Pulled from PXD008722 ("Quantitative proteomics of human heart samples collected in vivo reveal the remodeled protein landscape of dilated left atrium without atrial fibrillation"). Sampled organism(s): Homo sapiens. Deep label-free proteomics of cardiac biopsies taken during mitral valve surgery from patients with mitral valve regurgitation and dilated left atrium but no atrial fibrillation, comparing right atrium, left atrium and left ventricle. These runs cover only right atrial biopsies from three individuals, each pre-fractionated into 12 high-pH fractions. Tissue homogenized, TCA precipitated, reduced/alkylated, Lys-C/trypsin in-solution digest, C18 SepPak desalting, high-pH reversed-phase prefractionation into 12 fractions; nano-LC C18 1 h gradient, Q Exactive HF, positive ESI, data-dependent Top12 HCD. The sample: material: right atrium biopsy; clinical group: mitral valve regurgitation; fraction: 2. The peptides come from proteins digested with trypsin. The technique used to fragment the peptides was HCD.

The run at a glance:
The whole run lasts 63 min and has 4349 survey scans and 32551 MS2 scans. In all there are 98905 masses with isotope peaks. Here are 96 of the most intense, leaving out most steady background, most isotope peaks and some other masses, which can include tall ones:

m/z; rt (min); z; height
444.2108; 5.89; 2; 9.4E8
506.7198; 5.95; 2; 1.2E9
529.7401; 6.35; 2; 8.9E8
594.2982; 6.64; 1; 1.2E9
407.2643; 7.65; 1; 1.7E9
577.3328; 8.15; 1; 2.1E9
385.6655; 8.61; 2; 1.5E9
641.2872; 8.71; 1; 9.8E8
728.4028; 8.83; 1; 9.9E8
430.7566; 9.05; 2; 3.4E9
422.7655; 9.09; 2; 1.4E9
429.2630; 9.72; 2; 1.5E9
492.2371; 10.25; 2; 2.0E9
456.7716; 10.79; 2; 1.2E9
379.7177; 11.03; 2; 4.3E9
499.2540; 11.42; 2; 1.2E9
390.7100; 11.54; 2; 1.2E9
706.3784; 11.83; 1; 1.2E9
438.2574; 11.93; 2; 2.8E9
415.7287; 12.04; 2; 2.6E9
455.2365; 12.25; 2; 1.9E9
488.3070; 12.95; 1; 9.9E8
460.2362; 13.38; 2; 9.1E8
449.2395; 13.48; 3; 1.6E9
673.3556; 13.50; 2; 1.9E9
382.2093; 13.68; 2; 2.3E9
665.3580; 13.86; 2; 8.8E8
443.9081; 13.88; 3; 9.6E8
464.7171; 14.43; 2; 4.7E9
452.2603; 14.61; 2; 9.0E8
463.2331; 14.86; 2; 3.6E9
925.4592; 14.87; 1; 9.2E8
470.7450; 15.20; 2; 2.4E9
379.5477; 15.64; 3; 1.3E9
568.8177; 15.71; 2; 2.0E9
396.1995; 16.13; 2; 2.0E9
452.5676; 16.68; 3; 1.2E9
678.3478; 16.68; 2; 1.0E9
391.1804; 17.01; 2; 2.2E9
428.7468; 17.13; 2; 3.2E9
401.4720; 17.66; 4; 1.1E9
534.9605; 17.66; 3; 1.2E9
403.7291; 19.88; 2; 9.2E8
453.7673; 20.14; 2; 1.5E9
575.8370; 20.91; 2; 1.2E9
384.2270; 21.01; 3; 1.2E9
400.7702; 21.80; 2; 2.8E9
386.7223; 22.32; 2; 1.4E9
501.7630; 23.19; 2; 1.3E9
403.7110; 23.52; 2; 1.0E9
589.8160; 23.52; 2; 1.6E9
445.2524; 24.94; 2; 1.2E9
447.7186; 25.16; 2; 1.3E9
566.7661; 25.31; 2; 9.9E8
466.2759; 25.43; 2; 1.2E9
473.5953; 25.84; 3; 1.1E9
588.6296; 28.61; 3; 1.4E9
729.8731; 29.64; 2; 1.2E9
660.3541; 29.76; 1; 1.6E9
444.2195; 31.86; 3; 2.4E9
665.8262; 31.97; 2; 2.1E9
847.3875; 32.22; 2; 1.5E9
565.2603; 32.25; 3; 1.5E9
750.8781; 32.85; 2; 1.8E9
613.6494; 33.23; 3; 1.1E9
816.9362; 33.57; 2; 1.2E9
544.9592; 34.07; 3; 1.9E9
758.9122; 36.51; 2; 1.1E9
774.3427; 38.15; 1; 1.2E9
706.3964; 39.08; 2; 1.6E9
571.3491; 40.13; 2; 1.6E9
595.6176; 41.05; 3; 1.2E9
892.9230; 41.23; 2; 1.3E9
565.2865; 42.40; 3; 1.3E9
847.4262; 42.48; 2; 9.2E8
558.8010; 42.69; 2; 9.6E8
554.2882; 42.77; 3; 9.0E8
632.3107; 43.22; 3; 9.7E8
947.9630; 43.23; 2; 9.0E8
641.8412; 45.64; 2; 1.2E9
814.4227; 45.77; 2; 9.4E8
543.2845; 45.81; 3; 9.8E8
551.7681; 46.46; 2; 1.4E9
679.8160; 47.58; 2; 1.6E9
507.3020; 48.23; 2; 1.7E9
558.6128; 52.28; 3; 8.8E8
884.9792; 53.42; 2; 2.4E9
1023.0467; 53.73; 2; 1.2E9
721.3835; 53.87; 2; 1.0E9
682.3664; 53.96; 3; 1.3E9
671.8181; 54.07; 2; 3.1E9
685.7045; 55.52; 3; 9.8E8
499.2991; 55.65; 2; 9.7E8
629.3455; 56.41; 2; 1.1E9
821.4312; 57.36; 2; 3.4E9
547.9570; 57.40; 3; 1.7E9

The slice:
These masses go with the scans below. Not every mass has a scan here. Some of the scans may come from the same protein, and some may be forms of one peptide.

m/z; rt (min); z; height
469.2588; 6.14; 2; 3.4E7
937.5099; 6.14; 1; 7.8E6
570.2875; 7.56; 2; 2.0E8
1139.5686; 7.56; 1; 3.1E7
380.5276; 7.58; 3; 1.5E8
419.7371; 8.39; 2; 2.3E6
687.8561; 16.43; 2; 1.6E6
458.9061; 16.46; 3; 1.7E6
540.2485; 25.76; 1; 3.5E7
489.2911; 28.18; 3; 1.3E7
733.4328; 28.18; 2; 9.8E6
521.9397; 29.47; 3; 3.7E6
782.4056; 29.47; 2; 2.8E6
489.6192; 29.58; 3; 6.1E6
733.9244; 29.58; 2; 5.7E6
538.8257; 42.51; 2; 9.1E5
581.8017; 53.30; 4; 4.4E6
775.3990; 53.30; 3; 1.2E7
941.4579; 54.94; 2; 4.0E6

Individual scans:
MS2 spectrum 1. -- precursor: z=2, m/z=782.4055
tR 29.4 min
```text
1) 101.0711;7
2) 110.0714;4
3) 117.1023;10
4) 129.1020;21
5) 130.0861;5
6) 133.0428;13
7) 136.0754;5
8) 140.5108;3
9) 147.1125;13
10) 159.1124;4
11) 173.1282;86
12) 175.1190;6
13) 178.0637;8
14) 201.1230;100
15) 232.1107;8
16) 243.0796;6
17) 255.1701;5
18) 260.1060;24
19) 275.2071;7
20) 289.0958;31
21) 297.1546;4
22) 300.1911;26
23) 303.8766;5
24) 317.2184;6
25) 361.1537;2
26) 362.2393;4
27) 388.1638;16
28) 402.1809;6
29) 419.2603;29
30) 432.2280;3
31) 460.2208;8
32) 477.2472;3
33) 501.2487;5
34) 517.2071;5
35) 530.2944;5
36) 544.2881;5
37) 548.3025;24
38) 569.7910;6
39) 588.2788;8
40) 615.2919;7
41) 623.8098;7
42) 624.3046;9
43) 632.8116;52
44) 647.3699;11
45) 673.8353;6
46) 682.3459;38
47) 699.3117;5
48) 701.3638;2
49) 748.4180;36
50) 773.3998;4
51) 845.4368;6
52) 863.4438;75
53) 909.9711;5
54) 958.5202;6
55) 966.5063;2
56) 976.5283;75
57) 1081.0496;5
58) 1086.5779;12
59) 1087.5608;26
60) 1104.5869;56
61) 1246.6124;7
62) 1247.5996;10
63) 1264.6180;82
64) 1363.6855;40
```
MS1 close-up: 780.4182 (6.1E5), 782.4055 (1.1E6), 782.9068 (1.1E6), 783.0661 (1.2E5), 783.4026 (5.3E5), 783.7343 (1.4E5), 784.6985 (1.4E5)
Annotated peaks:
147.1125 y1 +K
275.2071 y2 +K
362.2393 y3 +S
419.2603 y4 +G
548.3025 y5 +E
647.3699 y6 +V
748.4180 y7 +T
863.4438 y8 +D
432.2280 y8++
976.5283 y9 +I
1104.5869 y10 +Q
1264.6180 y11 +C(+57.02)
632.8116 y11++
1363.6855 y12 +V
682.3459 y12++
201.1230 b2 +SI
300.1911 b3 +V
460.2208 b4 +C(+57.02)
588.2788 b5 +Q
701.3638 b6 +I
129.1020 y1-H2O
130.0861 y1-NH3
530.2944 y5-H2O
845.4368 y8-H2O
958.5202 y9-H2O
1086.5779 y10-H2O
1087.5608 y10-NH3
544.2881 y10-NH3++
1246.6124 y11-H2O
1247.5996 y11-NH3
623.8098 y11-H2O++
624.3046 y11-NH3++
673.8353 y12-NH3++
173.1282 a2
773.3998 p-H2O++
232.1107 VC(+57.02)-CO internal
260.1060 VC(+57.02) internal
289.0958 C(+57.02)Q internal
388.1638 VC(+57.02)Q internal
402.1809 C(+57.02)QI internal
501.2487 IVC(+57.02)Q internal
517.2071 C(+57.02)QID internal
101.0711 immonium Q
133.0428 immonium C(cam)
Ranking: {"SIVC(+57.02)QIDTVEGSKK": 0.99}
Source protein: Intermembrane lipid transfer protein VPS13A (VPS13A, Q96RL7)

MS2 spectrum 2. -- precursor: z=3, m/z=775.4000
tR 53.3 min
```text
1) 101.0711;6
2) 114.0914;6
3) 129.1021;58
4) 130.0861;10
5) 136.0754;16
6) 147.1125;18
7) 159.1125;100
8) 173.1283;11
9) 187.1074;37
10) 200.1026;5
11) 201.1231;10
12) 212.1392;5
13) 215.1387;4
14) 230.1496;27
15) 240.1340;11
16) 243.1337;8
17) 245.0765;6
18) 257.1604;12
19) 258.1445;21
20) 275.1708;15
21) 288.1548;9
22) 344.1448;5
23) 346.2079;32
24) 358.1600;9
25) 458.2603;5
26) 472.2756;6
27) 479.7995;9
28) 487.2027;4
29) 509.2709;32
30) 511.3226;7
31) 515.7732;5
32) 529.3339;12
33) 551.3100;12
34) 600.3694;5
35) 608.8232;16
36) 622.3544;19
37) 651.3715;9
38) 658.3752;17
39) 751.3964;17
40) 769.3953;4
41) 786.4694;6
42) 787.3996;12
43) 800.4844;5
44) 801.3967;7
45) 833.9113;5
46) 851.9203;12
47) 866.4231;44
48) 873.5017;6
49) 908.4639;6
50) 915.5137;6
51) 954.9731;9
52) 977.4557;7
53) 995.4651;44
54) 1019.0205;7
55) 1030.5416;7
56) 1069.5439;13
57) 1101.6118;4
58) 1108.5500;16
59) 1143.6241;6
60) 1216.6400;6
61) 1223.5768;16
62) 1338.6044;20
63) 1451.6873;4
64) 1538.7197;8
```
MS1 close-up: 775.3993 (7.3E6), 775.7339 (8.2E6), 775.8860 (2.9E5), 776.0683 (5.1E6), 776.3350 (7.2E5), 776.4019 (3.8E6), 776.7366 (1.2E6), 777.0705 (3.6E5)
Annotated peaks:
147.1125 y1 +K
275.1708 y2 +Q
346.2079 y3 +A
509.2709 y4 +Y
622.3544 y5 +L
751.3964 y6 +E
866.4231 y7 +D
995.4651 y8 +E
1108.5500 y9 +L
1223.5768 y10 +D
1338.6044 y11 +D
1451.6873 y12 +I
1538.7197 y13 +S
833.9113 y14++ +K
954.9731 y16++ +LE
1019.0205 y17++ +K
1069.5439 y18++ +T
187.1074 b2 +SV
288.1548 b3 +T
529.3339 b5 +KL
658.3752 b6 +E
786.4694 b7 +K
873.5017 b8 +S
1101.6118 b10 +ID
551.3100 b10++
1216.6400 b11 +D
608.8232 b11++
787.3996 b14++ +LED
851.9203 b15++ +E
908.4639 b16++ +L
129.1021 y1-H2O
130.0861 y1-NH3
257.1604 y2-H2O
258.1445 y2-NH3
977.4557 y8-H2O
511.3226 b5-H2O
159.1125 a2
769.3953 p-H2O+++
173.1283 VT-CO internal
200.1026 AQ internal
201.1231 VT internal
212.1392 TK-H2O internal
215.1387 LE-CO internal
230.1496 TK internal
243.1337 LE internal
245.0765 ED internal
344.1448 IDD internal
358.1600 DLE internal
458.2603 LEKS internal
472.2756 TKLE internal
487.2027 LEDE internal
101.0711 immonium Q
136.0754 immonium Y
Ranking: {"SVTKLEKSIDDLEDELYAQK": 0.99}
Source protein: Tropomyosin alpha-1 chain (TPM1, P09493)

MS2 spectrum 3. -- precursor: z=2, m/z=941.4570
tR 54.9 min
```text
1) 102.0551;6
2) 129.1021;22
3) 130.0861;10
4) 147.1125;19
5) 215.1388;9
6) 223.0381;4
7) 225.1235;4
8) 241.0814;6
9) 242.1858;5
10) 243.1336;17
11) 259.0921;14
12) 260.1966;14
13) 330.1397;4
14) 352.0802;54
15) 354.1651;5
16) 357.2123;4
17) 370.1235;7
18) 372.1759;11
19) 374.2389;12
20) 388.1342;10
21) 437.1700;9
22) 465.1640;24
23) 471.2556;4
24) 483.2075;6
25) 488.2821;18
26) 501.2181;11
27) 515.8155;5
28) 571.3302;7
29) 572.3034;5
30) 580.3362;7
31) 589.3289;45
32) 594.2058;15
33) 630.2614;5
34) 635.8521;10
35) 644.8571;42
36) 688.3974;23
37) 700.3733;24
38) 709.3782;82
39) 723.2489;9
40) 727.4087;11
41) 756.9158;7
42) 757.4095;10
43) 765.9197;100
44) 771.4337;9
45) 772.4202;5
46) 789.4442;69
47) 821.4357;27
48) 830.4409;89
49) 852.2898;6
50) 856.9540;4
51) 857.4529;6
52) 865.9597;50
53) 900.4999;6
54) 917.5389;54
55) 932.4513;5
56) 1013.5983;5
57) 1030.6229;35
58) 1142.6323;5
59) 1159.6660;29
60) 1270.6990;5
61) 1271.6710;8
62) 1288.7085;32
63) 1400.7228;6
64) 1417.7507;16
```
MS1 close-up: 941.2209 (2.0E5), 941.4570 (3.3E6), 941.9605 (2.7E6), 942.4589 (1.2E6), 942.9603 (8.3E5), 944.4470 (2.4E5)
Annotated peaks:
147.1125 y1 +K
260.1966 y2 +L
374.2389 y3 +N
488.2821 y4 +N
589.3289 y5 +T
688.3974 y6 +V
789.4442 y7 +T
917.5389 y8 +K
1030.6229 y9 +L
515.8155 y9++
1159.6660 y10 +E
580.3362 y10++
1288.7085 y11 +E
644.8571 y11++
1417.7507 y12 +E
709.3782 y12++
765.9197 y13++ +L
830.4409 y14++ +E
865.9597 y15++ +A
223.0381 b2 +C(+47.98)A
352.0802 b3 +E
465.1640 b4 +L
594.2058 b5 +E
723.2489 b6 +E
852.2898 b7 +E
129.1021 y1-H2O
130.0861 y1-NH3
242.1858 y2-H2O
357.2123 y3-NH3
471.2556 y4-NH3
572.3034 y5-NH3
771.4337 y7-H2O
772.4202 y7-NH3
1013.5983 y9-NH3
1142.6323 y10-NH3
1270.6990 y11-H2O
1271.6710 y11-NH3
635.8521 y11-H2O++
1400.7228 y12-NH3
700.3733 y12-H2O++
756.9158 y13-H2O++
757.4095 y13-NH3++
821.4357 y14-H2O++
856.9540 y15-H2O++
857.4529 y15-NH3++
437.1700 a4
932.4513 p-H2O++
215.1388 EL-CO internal
225.1235 EL-H2O internal
241.0814 EE-H2O internal
243.1336 EL internal
259.0921 EE internal
330.1397 TNN internal
354.1651 ELE-H2O internal
370.1235 EEE-H2O internal
372.1759 ELE internal
388.1342 EEE internal
501.2181 ELEE internal
102.0551 immonium E
Ranking: {"C(+47.98)AELEEELKTVTNNLK": 0.90}
Source protein: Tropomyosin alpha-1 chain (TPM1, P09493)

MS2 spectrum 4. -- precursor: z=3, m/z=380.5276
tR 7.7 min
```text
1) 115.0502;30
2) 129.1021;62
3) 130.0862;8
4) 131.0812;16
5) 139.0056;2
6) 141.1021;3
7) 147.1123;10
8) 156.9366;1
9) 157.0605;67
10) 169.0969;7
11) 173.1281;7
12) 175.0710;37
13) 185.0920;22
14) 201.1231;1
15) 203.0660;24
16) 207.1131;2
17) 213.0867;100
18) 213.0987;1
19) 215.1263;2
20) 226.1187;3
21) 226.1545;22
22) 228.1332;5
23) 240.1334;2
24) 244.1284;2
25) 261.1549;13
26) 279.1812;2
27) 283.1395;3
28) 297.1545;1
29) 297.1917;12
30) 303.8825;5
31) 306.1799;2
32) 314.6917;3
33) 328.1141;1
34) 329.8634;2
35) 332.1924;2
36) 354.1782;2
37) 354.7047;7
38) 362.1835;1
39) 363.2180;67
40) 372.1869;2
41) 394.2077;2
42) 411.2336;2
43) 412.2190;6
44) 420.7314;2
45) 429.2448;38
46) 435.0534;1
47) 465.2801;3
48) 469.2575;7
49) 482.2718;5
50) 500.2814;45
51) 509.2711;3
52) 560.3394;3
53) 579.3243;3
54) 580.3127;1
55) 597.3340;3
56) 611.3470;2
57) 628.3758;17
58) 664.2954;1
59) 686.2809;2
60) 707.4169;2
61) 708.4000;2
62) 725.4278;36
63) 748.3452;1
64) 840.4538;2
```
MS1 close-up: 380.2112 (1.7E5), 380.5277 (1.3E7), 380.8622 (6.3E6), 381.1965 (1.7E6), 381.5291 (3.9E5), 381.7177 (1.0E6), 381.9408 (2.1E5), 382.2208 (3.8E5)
Annotated peaks:
147.1123 y1 +K
261.1549 y2 +N
131.0812 y2++
332.1924 y3 +A
429.2448 y4 +P
215.1263 y4++
500.2814 y5 +A
628.3758 y6 +K
314.6917 y6++
725.4278 y7 +P
363.2180 y7++
840.4538 y8 +D
420.7314 y8++
469.2575 y9++ +P
203.0660 b2 +SD
129.1021 y1-H2O
130.0862 y1-NH3
244.1284 y2-NH3
411.2336 y4-H2O
412.2190 y4-NH3
611.3470 y6-NH3
306.1799 y6-NH3++
708.4000 y7-NH3
354.7047 y7-NH3++
175.0710 a2
141.1021 AP-CO internal
169.0969 AP internal
185.0920 DP-CO internal
213.0867 DP internal
226.1545 PK internal
240.1334 APA internal
283.1395 PAN internal
297.1917 PKA internal
328.1141 DPD internal
354.1782 APAN internal
465.2801 PKAPA internal
509.2711 PDPKA internal
579.3243 PKAPAN internal
Ranking: {"SDPDPKAPANK": 0.99}
Source protein: Medium-chain specific acyl-CoA dehydrogenase, mitochondrial (ACADM, P11310)

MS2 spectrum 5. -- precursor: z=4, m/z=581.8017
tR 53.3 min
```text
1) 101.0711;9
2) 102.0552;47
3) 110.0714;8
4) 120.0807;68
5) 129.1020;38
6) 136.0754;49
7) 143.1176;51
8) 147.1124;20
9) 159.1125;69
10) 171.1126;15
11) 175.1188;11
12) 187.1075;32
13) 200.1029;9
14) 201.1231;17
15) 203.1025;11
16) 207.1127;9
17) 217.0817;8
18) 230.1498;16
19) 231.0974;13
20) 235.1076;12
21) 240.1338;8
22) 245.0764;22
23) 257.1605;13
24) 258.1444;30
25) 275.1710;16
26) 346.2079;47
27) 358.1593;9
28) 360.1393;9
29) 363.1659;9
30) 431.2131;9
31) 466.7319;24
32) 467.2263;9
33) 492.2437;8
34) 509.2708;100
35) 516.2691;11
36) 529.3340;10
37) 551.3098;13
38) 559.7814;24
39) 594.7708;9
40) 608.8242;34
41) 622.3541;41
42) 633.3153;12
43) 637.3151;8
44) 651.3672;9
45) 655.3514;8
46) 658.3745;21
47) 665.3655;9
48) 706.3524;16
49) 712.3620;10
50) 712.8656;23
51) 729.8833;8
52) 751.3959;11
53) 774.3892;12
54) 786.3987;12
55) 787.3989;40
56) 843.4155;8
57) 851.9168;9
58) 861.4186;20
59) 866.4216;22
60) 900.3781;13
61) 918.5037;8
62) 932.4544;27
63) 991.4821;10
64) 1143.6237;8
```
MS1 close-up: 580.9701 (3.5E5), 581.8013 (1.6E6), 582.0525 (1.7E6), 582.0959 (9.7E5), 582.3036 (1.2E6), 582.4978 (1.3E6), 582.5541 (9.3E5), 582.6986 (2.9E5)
The same neutral mass as scan 2, at another charge and at about the same time. Shared peaks include scan 2's b15++, y1, y2, y3, y4, y5, y6 and y7.
Annotated peaks:
147.1124 y1 +K
275.1710 y2 +Q
346.2079 y3 +A
509.2708 y4 +Y
622.3541 y5 +L
751.3959 y6 +E
866.4216 y7 +D
187.1075 b2 +SV
529.3340 b5 +TKL
658.3745 b6 +E
551.3098 b10++
608.8242 b11++ +D
665.3655 b12++ +L
729.8833 b13++ +E
787.3989 b14++ +D
851.9168 b15++ +E
129.1020 y1-H2O
257.1605 y2-H2O
258.1444 y2-NH3
492.2437 y4-NH3
843.4155 b15-NH3++
159.1125 a2
200.1029 AQ internal
201.1231 VT internal
207.1127 YA-CO internal
217.0817 ED-CO internal
230.1498 TK internal
235.1076 YA internal
245.0764 ED internal
358.1593 DLE internal
363.1659 YAQ internal
101.0711 immonium Q
102.0552 immonium E
136.0754 immonium Y
Ranking: {"SVTKLEKSIDDLEDELYAQK": 0.99}
Source protein: Tropomyosin alpha-1 chain (TPM1, P09493)

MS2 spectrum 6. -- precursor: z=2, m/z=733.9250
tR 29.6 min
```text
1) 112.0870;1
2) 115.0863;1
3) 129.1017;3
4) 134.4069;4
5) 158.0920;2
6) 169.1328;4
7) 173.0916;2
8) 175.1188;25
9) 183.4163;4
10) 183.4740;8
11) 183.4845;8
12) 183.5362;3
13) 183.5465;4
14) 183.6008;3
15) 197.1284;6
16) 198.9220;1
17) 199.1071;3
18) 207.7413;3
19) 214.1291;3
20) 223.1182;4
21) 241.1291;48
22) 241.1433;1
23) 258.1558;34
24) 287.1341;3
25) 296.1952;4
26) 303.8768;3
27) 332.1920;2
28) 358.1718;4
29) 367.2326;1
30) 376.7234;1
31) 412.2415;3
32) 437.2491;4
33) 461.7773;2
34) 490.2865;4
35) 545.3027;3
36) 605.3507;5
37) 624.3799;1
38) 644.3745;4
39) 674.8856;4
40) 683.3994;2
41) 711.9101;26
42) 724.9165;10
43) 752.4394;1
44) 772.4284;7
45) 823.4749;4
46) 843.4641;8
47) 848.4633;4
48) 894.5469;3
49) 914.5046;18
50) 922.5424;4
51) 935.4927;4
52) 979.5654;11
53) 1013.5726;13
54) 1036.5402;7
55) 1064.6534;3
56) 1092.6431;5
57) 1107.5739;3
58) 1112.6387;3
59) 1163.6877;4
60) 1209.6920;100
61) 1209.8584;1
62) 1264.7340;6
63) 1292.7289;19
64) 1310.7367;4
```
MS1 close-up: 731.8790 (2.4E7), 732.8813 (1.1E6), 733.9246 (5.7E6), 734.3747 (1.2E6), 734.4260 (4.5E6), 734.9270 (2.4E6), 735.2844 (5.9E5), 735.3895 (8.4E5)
Annotated peaks:
175.1188 y1 +R
545.3027 y5
644.3745 y6 +V
772.4284 y8 +GA
843.4641 y9 +A
914.5046 y10 +A
1013.5726 y11 +V
1112.6387 y12 +V
1209.6920 y13 +P
605.3507 y13++
683.3994 y14++ +R
258.1558 b2 +TR
624.3799 b6
752.4394 b8 +AG
376.7234 b8++
823.4749 b9 +A
412.2415 b9++
922.5424 b10 +V
461.7773 b10++
979.5654 b11 +G
490.2865 b11++
1092.6431 b12 +L
1163.6877 b13 +A
1292.7289 b14 +Q(+0.98)
158.0920 y1-NH3
287.1341 y2-NH3
358.1718 y3-NH3
674.8856 y14-NH3++
241.1291 b2-NH3
437.2491 b4-NH3
894.5469 a10
1064.6534 a12
1264.7340 a14
724.9165 p-H2O++
169.1328 PV-CO internal
197.1284 PV internal
296.1952 PVV internal
367.2326 PVVA internal
112.0870 immonium R-NH3
Ranking: {"TRPVVAAGAVGLAQ(+0.98)R": 0.99}
Source protein: Medium-chain specific acyl-CoA dehydrogenase, mitochondrial (ACADM, P11310)

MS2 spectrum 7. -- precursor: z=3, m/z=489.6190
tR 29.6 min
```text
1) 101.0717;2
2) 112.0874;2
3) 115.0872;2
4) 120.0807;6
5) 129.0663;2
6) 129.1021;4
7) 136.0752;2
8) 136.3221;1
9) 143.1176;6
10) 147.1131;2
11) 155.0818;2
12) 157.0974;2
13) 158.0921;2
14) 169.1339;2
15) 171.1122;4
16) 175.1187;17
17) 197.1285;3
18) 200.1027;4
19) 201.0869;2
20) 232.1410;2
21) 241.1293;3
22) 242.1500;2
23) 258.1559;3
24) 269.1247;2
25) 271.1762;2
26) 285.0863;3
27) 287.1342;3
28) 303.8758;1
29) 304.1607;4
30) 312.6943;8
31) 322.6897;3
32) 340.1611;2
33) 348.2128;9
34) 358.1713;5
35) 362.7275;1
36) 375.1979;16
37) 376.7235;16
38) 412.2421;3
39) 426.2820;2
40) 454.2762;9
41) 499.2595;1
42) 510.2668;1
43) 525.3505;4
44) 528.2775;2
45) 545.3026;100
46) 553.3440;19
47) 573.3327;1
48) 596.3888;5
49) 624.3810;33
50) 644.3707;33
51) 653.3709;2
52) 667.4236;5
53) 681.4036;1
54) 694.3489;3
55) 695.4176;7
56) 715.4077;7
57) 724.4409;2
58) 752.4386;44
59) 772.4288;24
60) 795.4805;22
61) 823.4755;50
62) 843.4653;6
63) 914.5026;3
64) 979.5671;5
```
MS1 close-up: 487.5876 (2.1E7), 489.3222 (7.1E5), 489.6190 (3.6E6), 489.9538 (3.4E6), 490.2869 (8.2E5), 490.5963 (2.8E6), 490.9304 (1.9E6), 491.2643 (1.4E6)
The same neutral mass as scan 6, in a different charge state and at about the same time. Recurring here: scan 6's b9++, b11, y1, y5, y6, y8, y9 and y10.
Annotated peaks:
175.1187 y1 +R
304.1607 y2 +Q(+0.98)
375.1979 y3 +A
545.3026 y5 +GL
644.3707 y6 +V
322.6897 y6++
715.4077 y7 +A
772.4288 y8 +G
843.4653 y9 +A
914.5026 y10 +A
258.1559 b2 +TR
454.2762 b4 +PV
553.3440 b5 +V
624.3810 b6 +A
312.6943 b6++
695.4176 b7 +A
348.2128 b7++
752.4386 b8 +G
376.7235 b8++
823.4755 b9 +A
412.2421 b9++
979.5671 b11 +VG
158.0921 y1-NH3
287.1342 y2-NH3
358.1713 y3-NH3
528.2775 y5-NH3
241.1293 b2-NH3
426.2820 a4
525.3505 a5
596.3888 a6
667.4236 a7
724.4409 a8
795.4805 a9
101.0717 AG-CO internal
129.0663 AG internal
129.1021 VG-CO internal
143.1176 VA-CO internal
157.0974 VG internal
169.1339 PV-CO internal
171.1122 VA internal
197.1285 PV internal
200.1027 AAG internal
201.0869 AQ(+0.98) internal
242.1500 VAA internal
112.0874 immonium R-NH3
Ranking: {"TRPVVAAGAVGLAQ(+0.98)R": 0.99}
Source protein: Medium-chain specific acyl-CoA dehydrogenase, mitochondrial (ACADM, P11310)

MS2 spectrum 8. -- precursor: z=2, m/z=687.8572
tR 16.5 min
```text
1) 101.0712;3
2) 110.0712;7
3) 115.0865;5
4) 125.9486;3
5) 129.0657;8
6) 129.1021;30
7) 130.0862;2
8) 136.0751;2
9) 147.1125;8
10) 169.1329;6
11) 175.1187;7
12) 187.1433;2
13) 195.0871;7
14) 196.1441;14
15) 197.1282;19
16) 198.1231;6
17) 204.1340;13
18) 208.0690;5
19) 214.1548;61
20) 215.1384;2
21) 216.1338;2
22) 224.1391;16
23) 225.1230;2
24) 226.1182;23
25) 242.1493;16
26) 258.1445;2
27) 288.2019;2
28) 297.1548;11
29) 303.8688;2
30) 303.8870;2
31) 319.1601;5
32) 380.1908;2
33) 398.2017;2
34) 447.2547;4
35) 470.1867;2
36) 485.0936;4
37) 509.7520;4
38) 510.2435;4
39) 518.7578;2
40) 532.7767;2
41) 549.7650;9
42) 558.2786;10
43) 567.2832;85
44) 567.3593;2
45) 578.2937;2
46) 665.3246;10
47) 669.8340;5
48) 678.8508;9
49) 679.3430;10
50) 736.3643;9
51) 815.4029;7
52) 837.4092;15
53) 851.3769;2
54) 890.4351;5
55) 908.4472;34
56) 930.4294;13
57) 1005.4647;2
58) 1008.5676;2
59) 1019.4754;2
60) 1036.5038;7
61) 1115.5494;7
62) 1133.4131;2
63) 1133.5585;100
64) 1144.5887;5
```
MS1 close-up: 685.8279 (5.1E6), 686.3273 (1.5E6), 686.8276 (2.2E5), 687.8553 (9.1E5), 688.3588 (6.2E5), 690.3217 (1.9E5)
Annotated peaks:
147.1125 y1 +K
204.1340 y2 +G
319.1601 y3 +D
447.2547 y4 +K
578.2937 y5 +M
665.3246 y6 +S
736.3643 y7 +A
837.4092 y8 +T
908.4472 y9 +A
1036.5038 y10 +Q
518.7578 y10++
1133.5585 y11 +P
567.2832 y11++
242.1493 b2 +QI
129.1021 y1-H2O
130.0862 y1-NH3
890.4351 y9-H2O
1019.4754 y10-NH3
509.7520 y10-H2O++
510.2435 y10-NH3++
1115.5494 y11-H2O
558.2786 y11-H2O++
224.1391 b2-H2O
225.1230 b2-NH3
101.0712 a1
214.1548 a2
678.8508 p-H2O++
679.3430 p-NH3++
198.1231 PQ-CO internal
226.1182 PQ internal
297.1548 PQA internal
398.2017 PQAT internal
Ranking: {"QIPQATASMKDGK": 0.99}
Source protein: D-3-phosphoglycerate dehydrogenase (PHGDH, O43175)

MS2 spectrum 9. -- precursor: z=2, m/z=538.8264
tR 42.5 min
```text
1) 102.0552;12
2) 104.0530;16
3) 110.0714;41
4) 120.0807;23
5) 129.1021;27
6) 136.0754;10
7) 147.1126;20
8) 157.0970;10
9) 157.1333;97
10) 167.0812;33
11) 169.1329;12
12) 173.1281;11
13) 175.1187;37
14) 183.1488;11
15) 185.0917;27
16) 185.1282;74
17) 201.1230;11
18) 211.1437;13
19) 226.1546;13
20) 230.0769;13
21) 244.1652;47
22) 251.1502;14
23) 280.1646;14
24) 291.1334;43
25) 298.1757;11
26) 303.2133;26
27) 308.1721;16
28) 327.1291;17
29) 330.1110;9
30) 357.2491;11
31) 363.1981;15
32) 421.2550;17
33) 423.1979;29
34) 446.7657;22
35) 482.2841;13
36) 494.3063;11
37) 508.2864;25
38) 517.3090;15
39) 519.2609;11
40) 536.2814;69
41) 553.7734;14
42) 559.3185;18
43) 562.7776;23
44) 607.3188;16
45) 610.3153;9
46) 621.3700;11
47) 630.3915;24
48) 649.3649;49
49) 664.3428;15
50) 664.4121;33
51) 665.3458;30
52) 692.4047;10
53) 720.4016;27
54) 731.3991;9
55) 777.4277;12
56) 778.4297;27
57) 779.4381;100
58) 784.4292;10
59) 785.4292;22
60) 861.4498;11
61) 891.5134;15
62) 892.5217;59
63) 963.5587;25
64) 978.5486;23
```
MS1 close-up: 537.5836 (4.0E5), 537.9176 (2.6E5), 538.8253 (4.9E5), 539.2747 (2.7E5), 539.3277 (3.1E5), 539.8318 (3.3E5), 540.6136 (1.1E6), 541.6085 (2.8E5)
Annotated peaks:
147.1126 y1 +K
244.1652 y2 +P
357.2491 y3 +L
494.3063 y4 +H
664.4121 y6 +GL
779.4381 y7 +D
892.5217 y8 +I
446.7657 y8++
963.5587 y9 +A
482.2841 y9++
185.1282 b2 +LA
720.4016 b7
129.1021 y1-H2O
226.1546 y2-H2O
157.1333 a2
692.4047 a7
308.1721 GLH internal
421.2550 GLHL internal
423.1979 DGLH internal
110.0714 immonium H
Ranking: {"LAIDGLHLPK": 0.99}
Source protein: Neuralized-like protein 2 (NEURL2, Q9BR09)

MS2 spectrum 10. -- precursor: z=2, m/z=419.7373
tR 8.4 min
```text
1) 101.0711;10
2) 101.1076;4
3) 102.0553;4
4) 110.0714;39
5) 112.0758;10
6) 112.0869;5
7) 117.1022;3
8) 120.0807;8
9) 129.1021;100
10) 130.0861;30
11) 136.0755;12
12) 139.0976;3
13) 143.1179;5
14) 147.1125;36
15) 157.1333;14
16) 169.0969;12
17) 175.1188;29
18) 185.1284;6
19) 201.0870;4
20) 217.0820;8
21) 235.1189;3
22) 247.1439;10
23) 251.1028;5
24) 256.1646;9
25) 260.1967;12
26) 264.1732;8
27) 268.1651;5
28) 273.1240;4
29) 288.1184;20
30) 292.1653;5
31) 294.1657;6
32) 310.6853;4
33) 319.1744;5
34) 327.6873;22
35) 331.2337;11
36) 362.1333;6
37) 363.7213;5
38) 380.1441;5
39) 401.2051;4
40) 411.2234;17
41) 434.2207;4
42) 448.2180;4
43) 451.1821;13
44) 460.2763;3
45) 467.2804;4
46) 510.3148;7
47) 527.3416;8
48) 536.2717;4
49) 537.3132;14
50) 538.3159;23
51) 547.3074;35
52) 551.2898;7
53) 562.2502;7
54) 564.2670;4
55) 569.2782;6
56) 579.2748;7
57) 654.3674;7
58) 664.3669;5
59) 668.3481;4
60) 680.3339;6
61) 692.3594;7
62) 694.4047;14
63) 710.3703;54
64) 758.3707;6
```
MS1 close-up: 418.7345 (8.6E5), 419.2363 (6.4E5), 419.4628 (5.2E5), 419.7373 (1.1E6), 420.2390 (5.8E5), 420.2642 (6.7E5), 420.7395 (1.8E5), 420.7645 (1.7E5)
Annotated peaks:
147.1125 y1 +K
260.1967 y2 +L
331.2337 y3 +A
460.2763 y4 +E
547.3074 y5 +S
710.3703 y6 +Y
292.1653 b2 +KY
579.2748 b5 +SEA
692.3594 b6 +L
129.1021 y1-H2O
130.0861 y1-NH3
562.2502 b5-NH3
101.1076 a1
264.1732 a2
664.3669 a6
411.2234 p-NH3++
288.1184 SEA internal
362.1333 YSE-H2O internal
380.1441 YSE internal
401.2051 SEAL internal
451.1821 YSEA internal
102.0553 immonium E
136.0755 immonium Y
Ranking: {"KYSEALK": 0.99}
Source protein: Tropomyosin alpha-1 chain (TPM1, P09493) (or a close relative)

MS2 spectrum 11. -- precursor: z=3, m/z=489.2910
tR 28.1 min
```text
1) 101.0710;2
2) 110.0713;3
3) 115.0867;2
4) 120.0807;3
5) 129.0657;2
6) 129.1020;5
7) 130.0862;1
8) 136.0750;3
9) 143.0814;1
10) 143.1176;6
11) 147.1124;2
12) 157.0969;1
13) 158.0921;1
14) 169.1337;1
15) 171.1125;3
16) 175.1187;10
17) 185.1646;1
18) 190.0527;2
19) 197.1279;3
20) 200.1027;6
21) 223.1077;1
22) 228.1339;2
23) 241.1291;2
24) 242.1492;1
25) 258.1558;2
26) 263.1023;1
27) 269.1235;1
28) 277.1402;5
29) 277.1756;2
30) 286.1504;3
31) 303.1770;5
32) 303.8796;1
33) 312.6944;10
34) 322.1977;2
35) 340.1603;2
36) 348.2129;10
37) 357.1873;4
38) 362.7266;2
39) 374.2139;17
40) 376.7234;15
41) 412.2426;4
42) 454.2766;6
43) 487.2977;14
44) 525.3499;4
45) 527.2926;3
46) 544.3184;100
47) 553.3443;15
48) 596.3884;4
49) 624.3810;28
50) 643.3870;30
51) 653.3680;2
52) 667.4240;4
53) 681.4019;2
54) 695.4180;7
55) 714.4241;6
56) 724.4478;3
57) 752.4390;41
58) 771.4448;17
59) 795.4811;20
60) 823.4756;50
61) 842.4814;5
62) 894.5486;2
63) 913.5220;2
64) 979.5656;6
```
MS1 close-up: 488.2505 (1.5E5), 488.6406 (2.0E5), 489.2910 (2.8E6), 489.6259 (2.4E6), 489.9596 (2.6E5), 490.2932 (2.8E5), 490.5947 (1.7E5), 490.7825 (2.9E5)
Compared with scan 7, this peptide measures about 0.98 Da lighter. Shared peaks include scan 7's b7, b7++, b8, b8++, b9, b9++, b11 and y1. Moved by the same mass, divided by the ion's charge: that scan's y2 to 303.1770, y3 to 374.2139, y5 to 544.3184, y6 to 643.3870, y6++ to 322.1977.
Annotated peaks:
175.1187 y1 +R
303.1770 y2 +Q
374.2139 y3 +A
487.2977 y4 +L
544.3184 y5 +G
643.3870 y6 +V
322.1977 y6++
714.4241 y7 +A
771.4448 y8 +G
842.4814 y9 +A
913.5220 y10 +A
258.1558 b2 +TR
454.2766 b4 +PV
553.3443 b5 +V
277.1756 b5++
624.3810 b6 +A
312.6944 b6++
695.4180 b7 +A
348.2129 b7++
752.4390 b8 +G
376.7234 b8++
823.4756 b9 +A
412.2426 b9++
979.5656 b11 +VG
158.0921 y1-NH3
286.1504 y2-NH3
357.1873 y3-NH3
527.2926 y5-NH3
241.1291 b2-NH3
525.3499 a5
596.3884 a6
667.4240 a7
724.4478 a8
795.4811 a9
115.0867 AA-CO internal
129.0657 AG internal
129.1020 VG-CO internal
143.0814 AA internal
143.1176 VA-CO internal
157.0969 VG internal
169.1337 PV-CO internal
171.1125 VA internal
197.1279 PV internal
200.1027 AQ internal
228.1339 GAV internal
242.1492 VAA internal
101.0710 immonium Q
Ranking: {"TRPVVAAGAVGLAQR": 0.99}
Source protein: Medium-chain specific acyl-CoA dehydrogenase, mitochondrial (ACADM, P11310)

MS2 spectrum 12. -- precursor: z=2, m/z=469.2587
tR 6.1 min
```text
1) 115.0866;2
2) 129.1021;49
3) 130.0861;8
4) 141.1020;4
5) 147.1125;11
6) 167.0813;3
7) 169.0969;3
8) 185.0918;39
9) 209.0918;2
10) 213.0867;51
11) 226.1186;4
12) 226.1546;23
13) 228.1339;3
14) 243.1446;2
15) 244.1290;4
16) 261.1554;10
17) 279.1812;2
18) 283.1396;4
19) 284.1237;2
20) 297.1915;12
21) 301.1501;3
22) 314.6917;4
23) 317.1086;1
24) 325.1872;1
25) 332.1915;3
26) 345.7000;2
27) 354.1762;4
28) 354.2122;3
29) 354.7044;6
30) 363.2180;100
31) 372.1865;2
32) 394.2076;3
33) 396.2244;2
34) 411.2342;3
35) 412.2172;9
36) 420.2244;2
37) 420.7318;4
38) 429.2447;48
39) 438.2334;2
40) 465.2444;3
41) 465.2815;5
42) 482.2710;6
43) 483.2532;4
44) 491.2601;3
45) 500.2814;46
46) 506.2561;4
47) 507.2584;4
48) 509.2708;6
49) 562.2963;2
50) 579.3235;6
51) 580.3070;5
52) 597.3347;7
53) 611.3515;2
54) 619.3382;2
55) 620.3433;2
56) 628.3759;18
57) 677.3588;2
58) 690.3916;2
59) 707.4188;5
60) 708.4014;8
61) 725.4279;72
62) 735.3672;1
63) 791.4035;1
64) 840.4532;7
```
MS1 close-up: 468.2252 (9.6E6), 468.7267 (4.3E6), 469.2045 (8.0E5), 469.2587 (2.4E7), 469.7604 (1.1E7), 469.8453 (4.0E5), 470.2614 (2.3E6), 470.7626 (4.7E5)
Against scan 4, the neutral mass is about 202.06 Da lighter. Shared peaks include scan 4's y4, y5, y6, y6++, y7, y7++, y8 and y8++.
Annotated peaks:
147.1125 y1 +K
261.1554 y2 +N
332.1915 y3 +A
429.2447 y4 +P
500.2814 y5 +A
628.3759 y6 +K
314.6917 y6++
725.4279 y7 +P
363.2180 y7++
840.4532 y8 +D
420.7318 y8++
213.0867 b2 +PD
438.2334 b4 +PK
509.2708 b5 +A
677.3588 b7 +PA
791.4035 b8 +N
129.1021 y1-H2O
130.0861 y1-NH3
243.1446 y2-H2O
244.1290 y2-NH3
411.2342 y4-H2O
412.2172 y4-NH3
483.2532 y5-NH3
611.3515 y6-NH3
708.4014 y7-NH3
354.7044 y7-NH3++
420.2244 b4-H2O
491.2601 b5-H2O
185.0918 a2
141.1020 AP-CO internal
169.0969 AP internal
226.1546 PK internal
283.1396 PAN internal
297.1915 PKA internal
354.1762 APAN internal
465.2815 PKAPA internal
579.3235 PKAPAN internal
Ranking: {"PDPKAPANK": 0.99}
Source protein: Medium-chain specific acyl-CoA dehydrogenase, mitochondrial (ACADM, P11310)

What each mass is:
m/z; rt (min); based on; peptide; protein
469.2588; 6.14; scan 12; PDPKAPANK; ACADM
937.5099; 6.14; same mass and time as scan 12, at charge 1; PDPKAPANK; ACADM
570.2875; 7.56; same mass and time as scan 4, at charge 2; SDPDPKAPANK; ACADM
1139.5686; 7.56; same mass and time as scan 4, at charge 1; SDPDPKAPANK; ACADM
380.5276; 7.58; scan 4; SDPDPKAPANK; ACADM
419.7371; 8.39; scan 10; KYSEALK; TPM1 (or a close relative)
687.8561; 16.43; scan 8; QIPQATASMKDGK; PHGDH
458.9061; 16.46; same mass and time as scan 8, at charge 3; QIPQATASMKDGK; PHGDH
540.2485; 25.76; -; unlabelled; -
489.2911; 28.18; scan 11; TRPVVAAGAVGLAQR; ACADM
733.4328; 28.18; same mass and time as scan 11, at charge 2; TRPVVAAGAVGLAQR; ACADM
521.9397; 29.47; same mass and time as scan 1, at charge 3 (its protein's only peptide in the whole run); SIVC(+57.02)QIDTVEGSKK; VPS13A (rests on one peptide)
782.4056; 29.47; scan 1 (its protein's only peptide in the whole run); SIVC(+57.02)QIDTVEGSKK; VPS13A (rests on one peptide)
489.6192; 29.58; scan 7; TRPVVAAGAVGLAQ(+0.98)R; ACADM
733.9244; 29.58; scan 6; TRPVVAAGAVGLAQ(+0.98)R; ACADM
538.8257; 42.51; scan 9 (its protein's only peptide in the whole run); LAIDGLHLPK; NEURL2 (rests on one peptide)
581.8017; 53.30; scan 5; SVTKLEKSIDDLEDELYAQK; TPM1
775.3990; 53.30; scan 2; SVTKLEKSIDDLEDELYAQK; TPM1
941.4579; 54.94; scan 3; C(+47.98)AELEEELKTVTNNLK; TPM1

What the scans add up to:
- Scans 2, 3, 5 and 10: 3 peptides of Tropomyosin alpha-1 chain (TPM1, P09493). These scans cover residues 59-65, 190-205 and 245-264 of its 284 residues. 1 of the peptides could also come from a close relative.
- Scans 4, 6, 7, 11 and 12: 3 peptides of Medium-chain specific acyl-CoA dehydrogenase, mitochondrial (ACADM, P11310). These scans cover residues 207-217 and 280-294 of its 421 residues.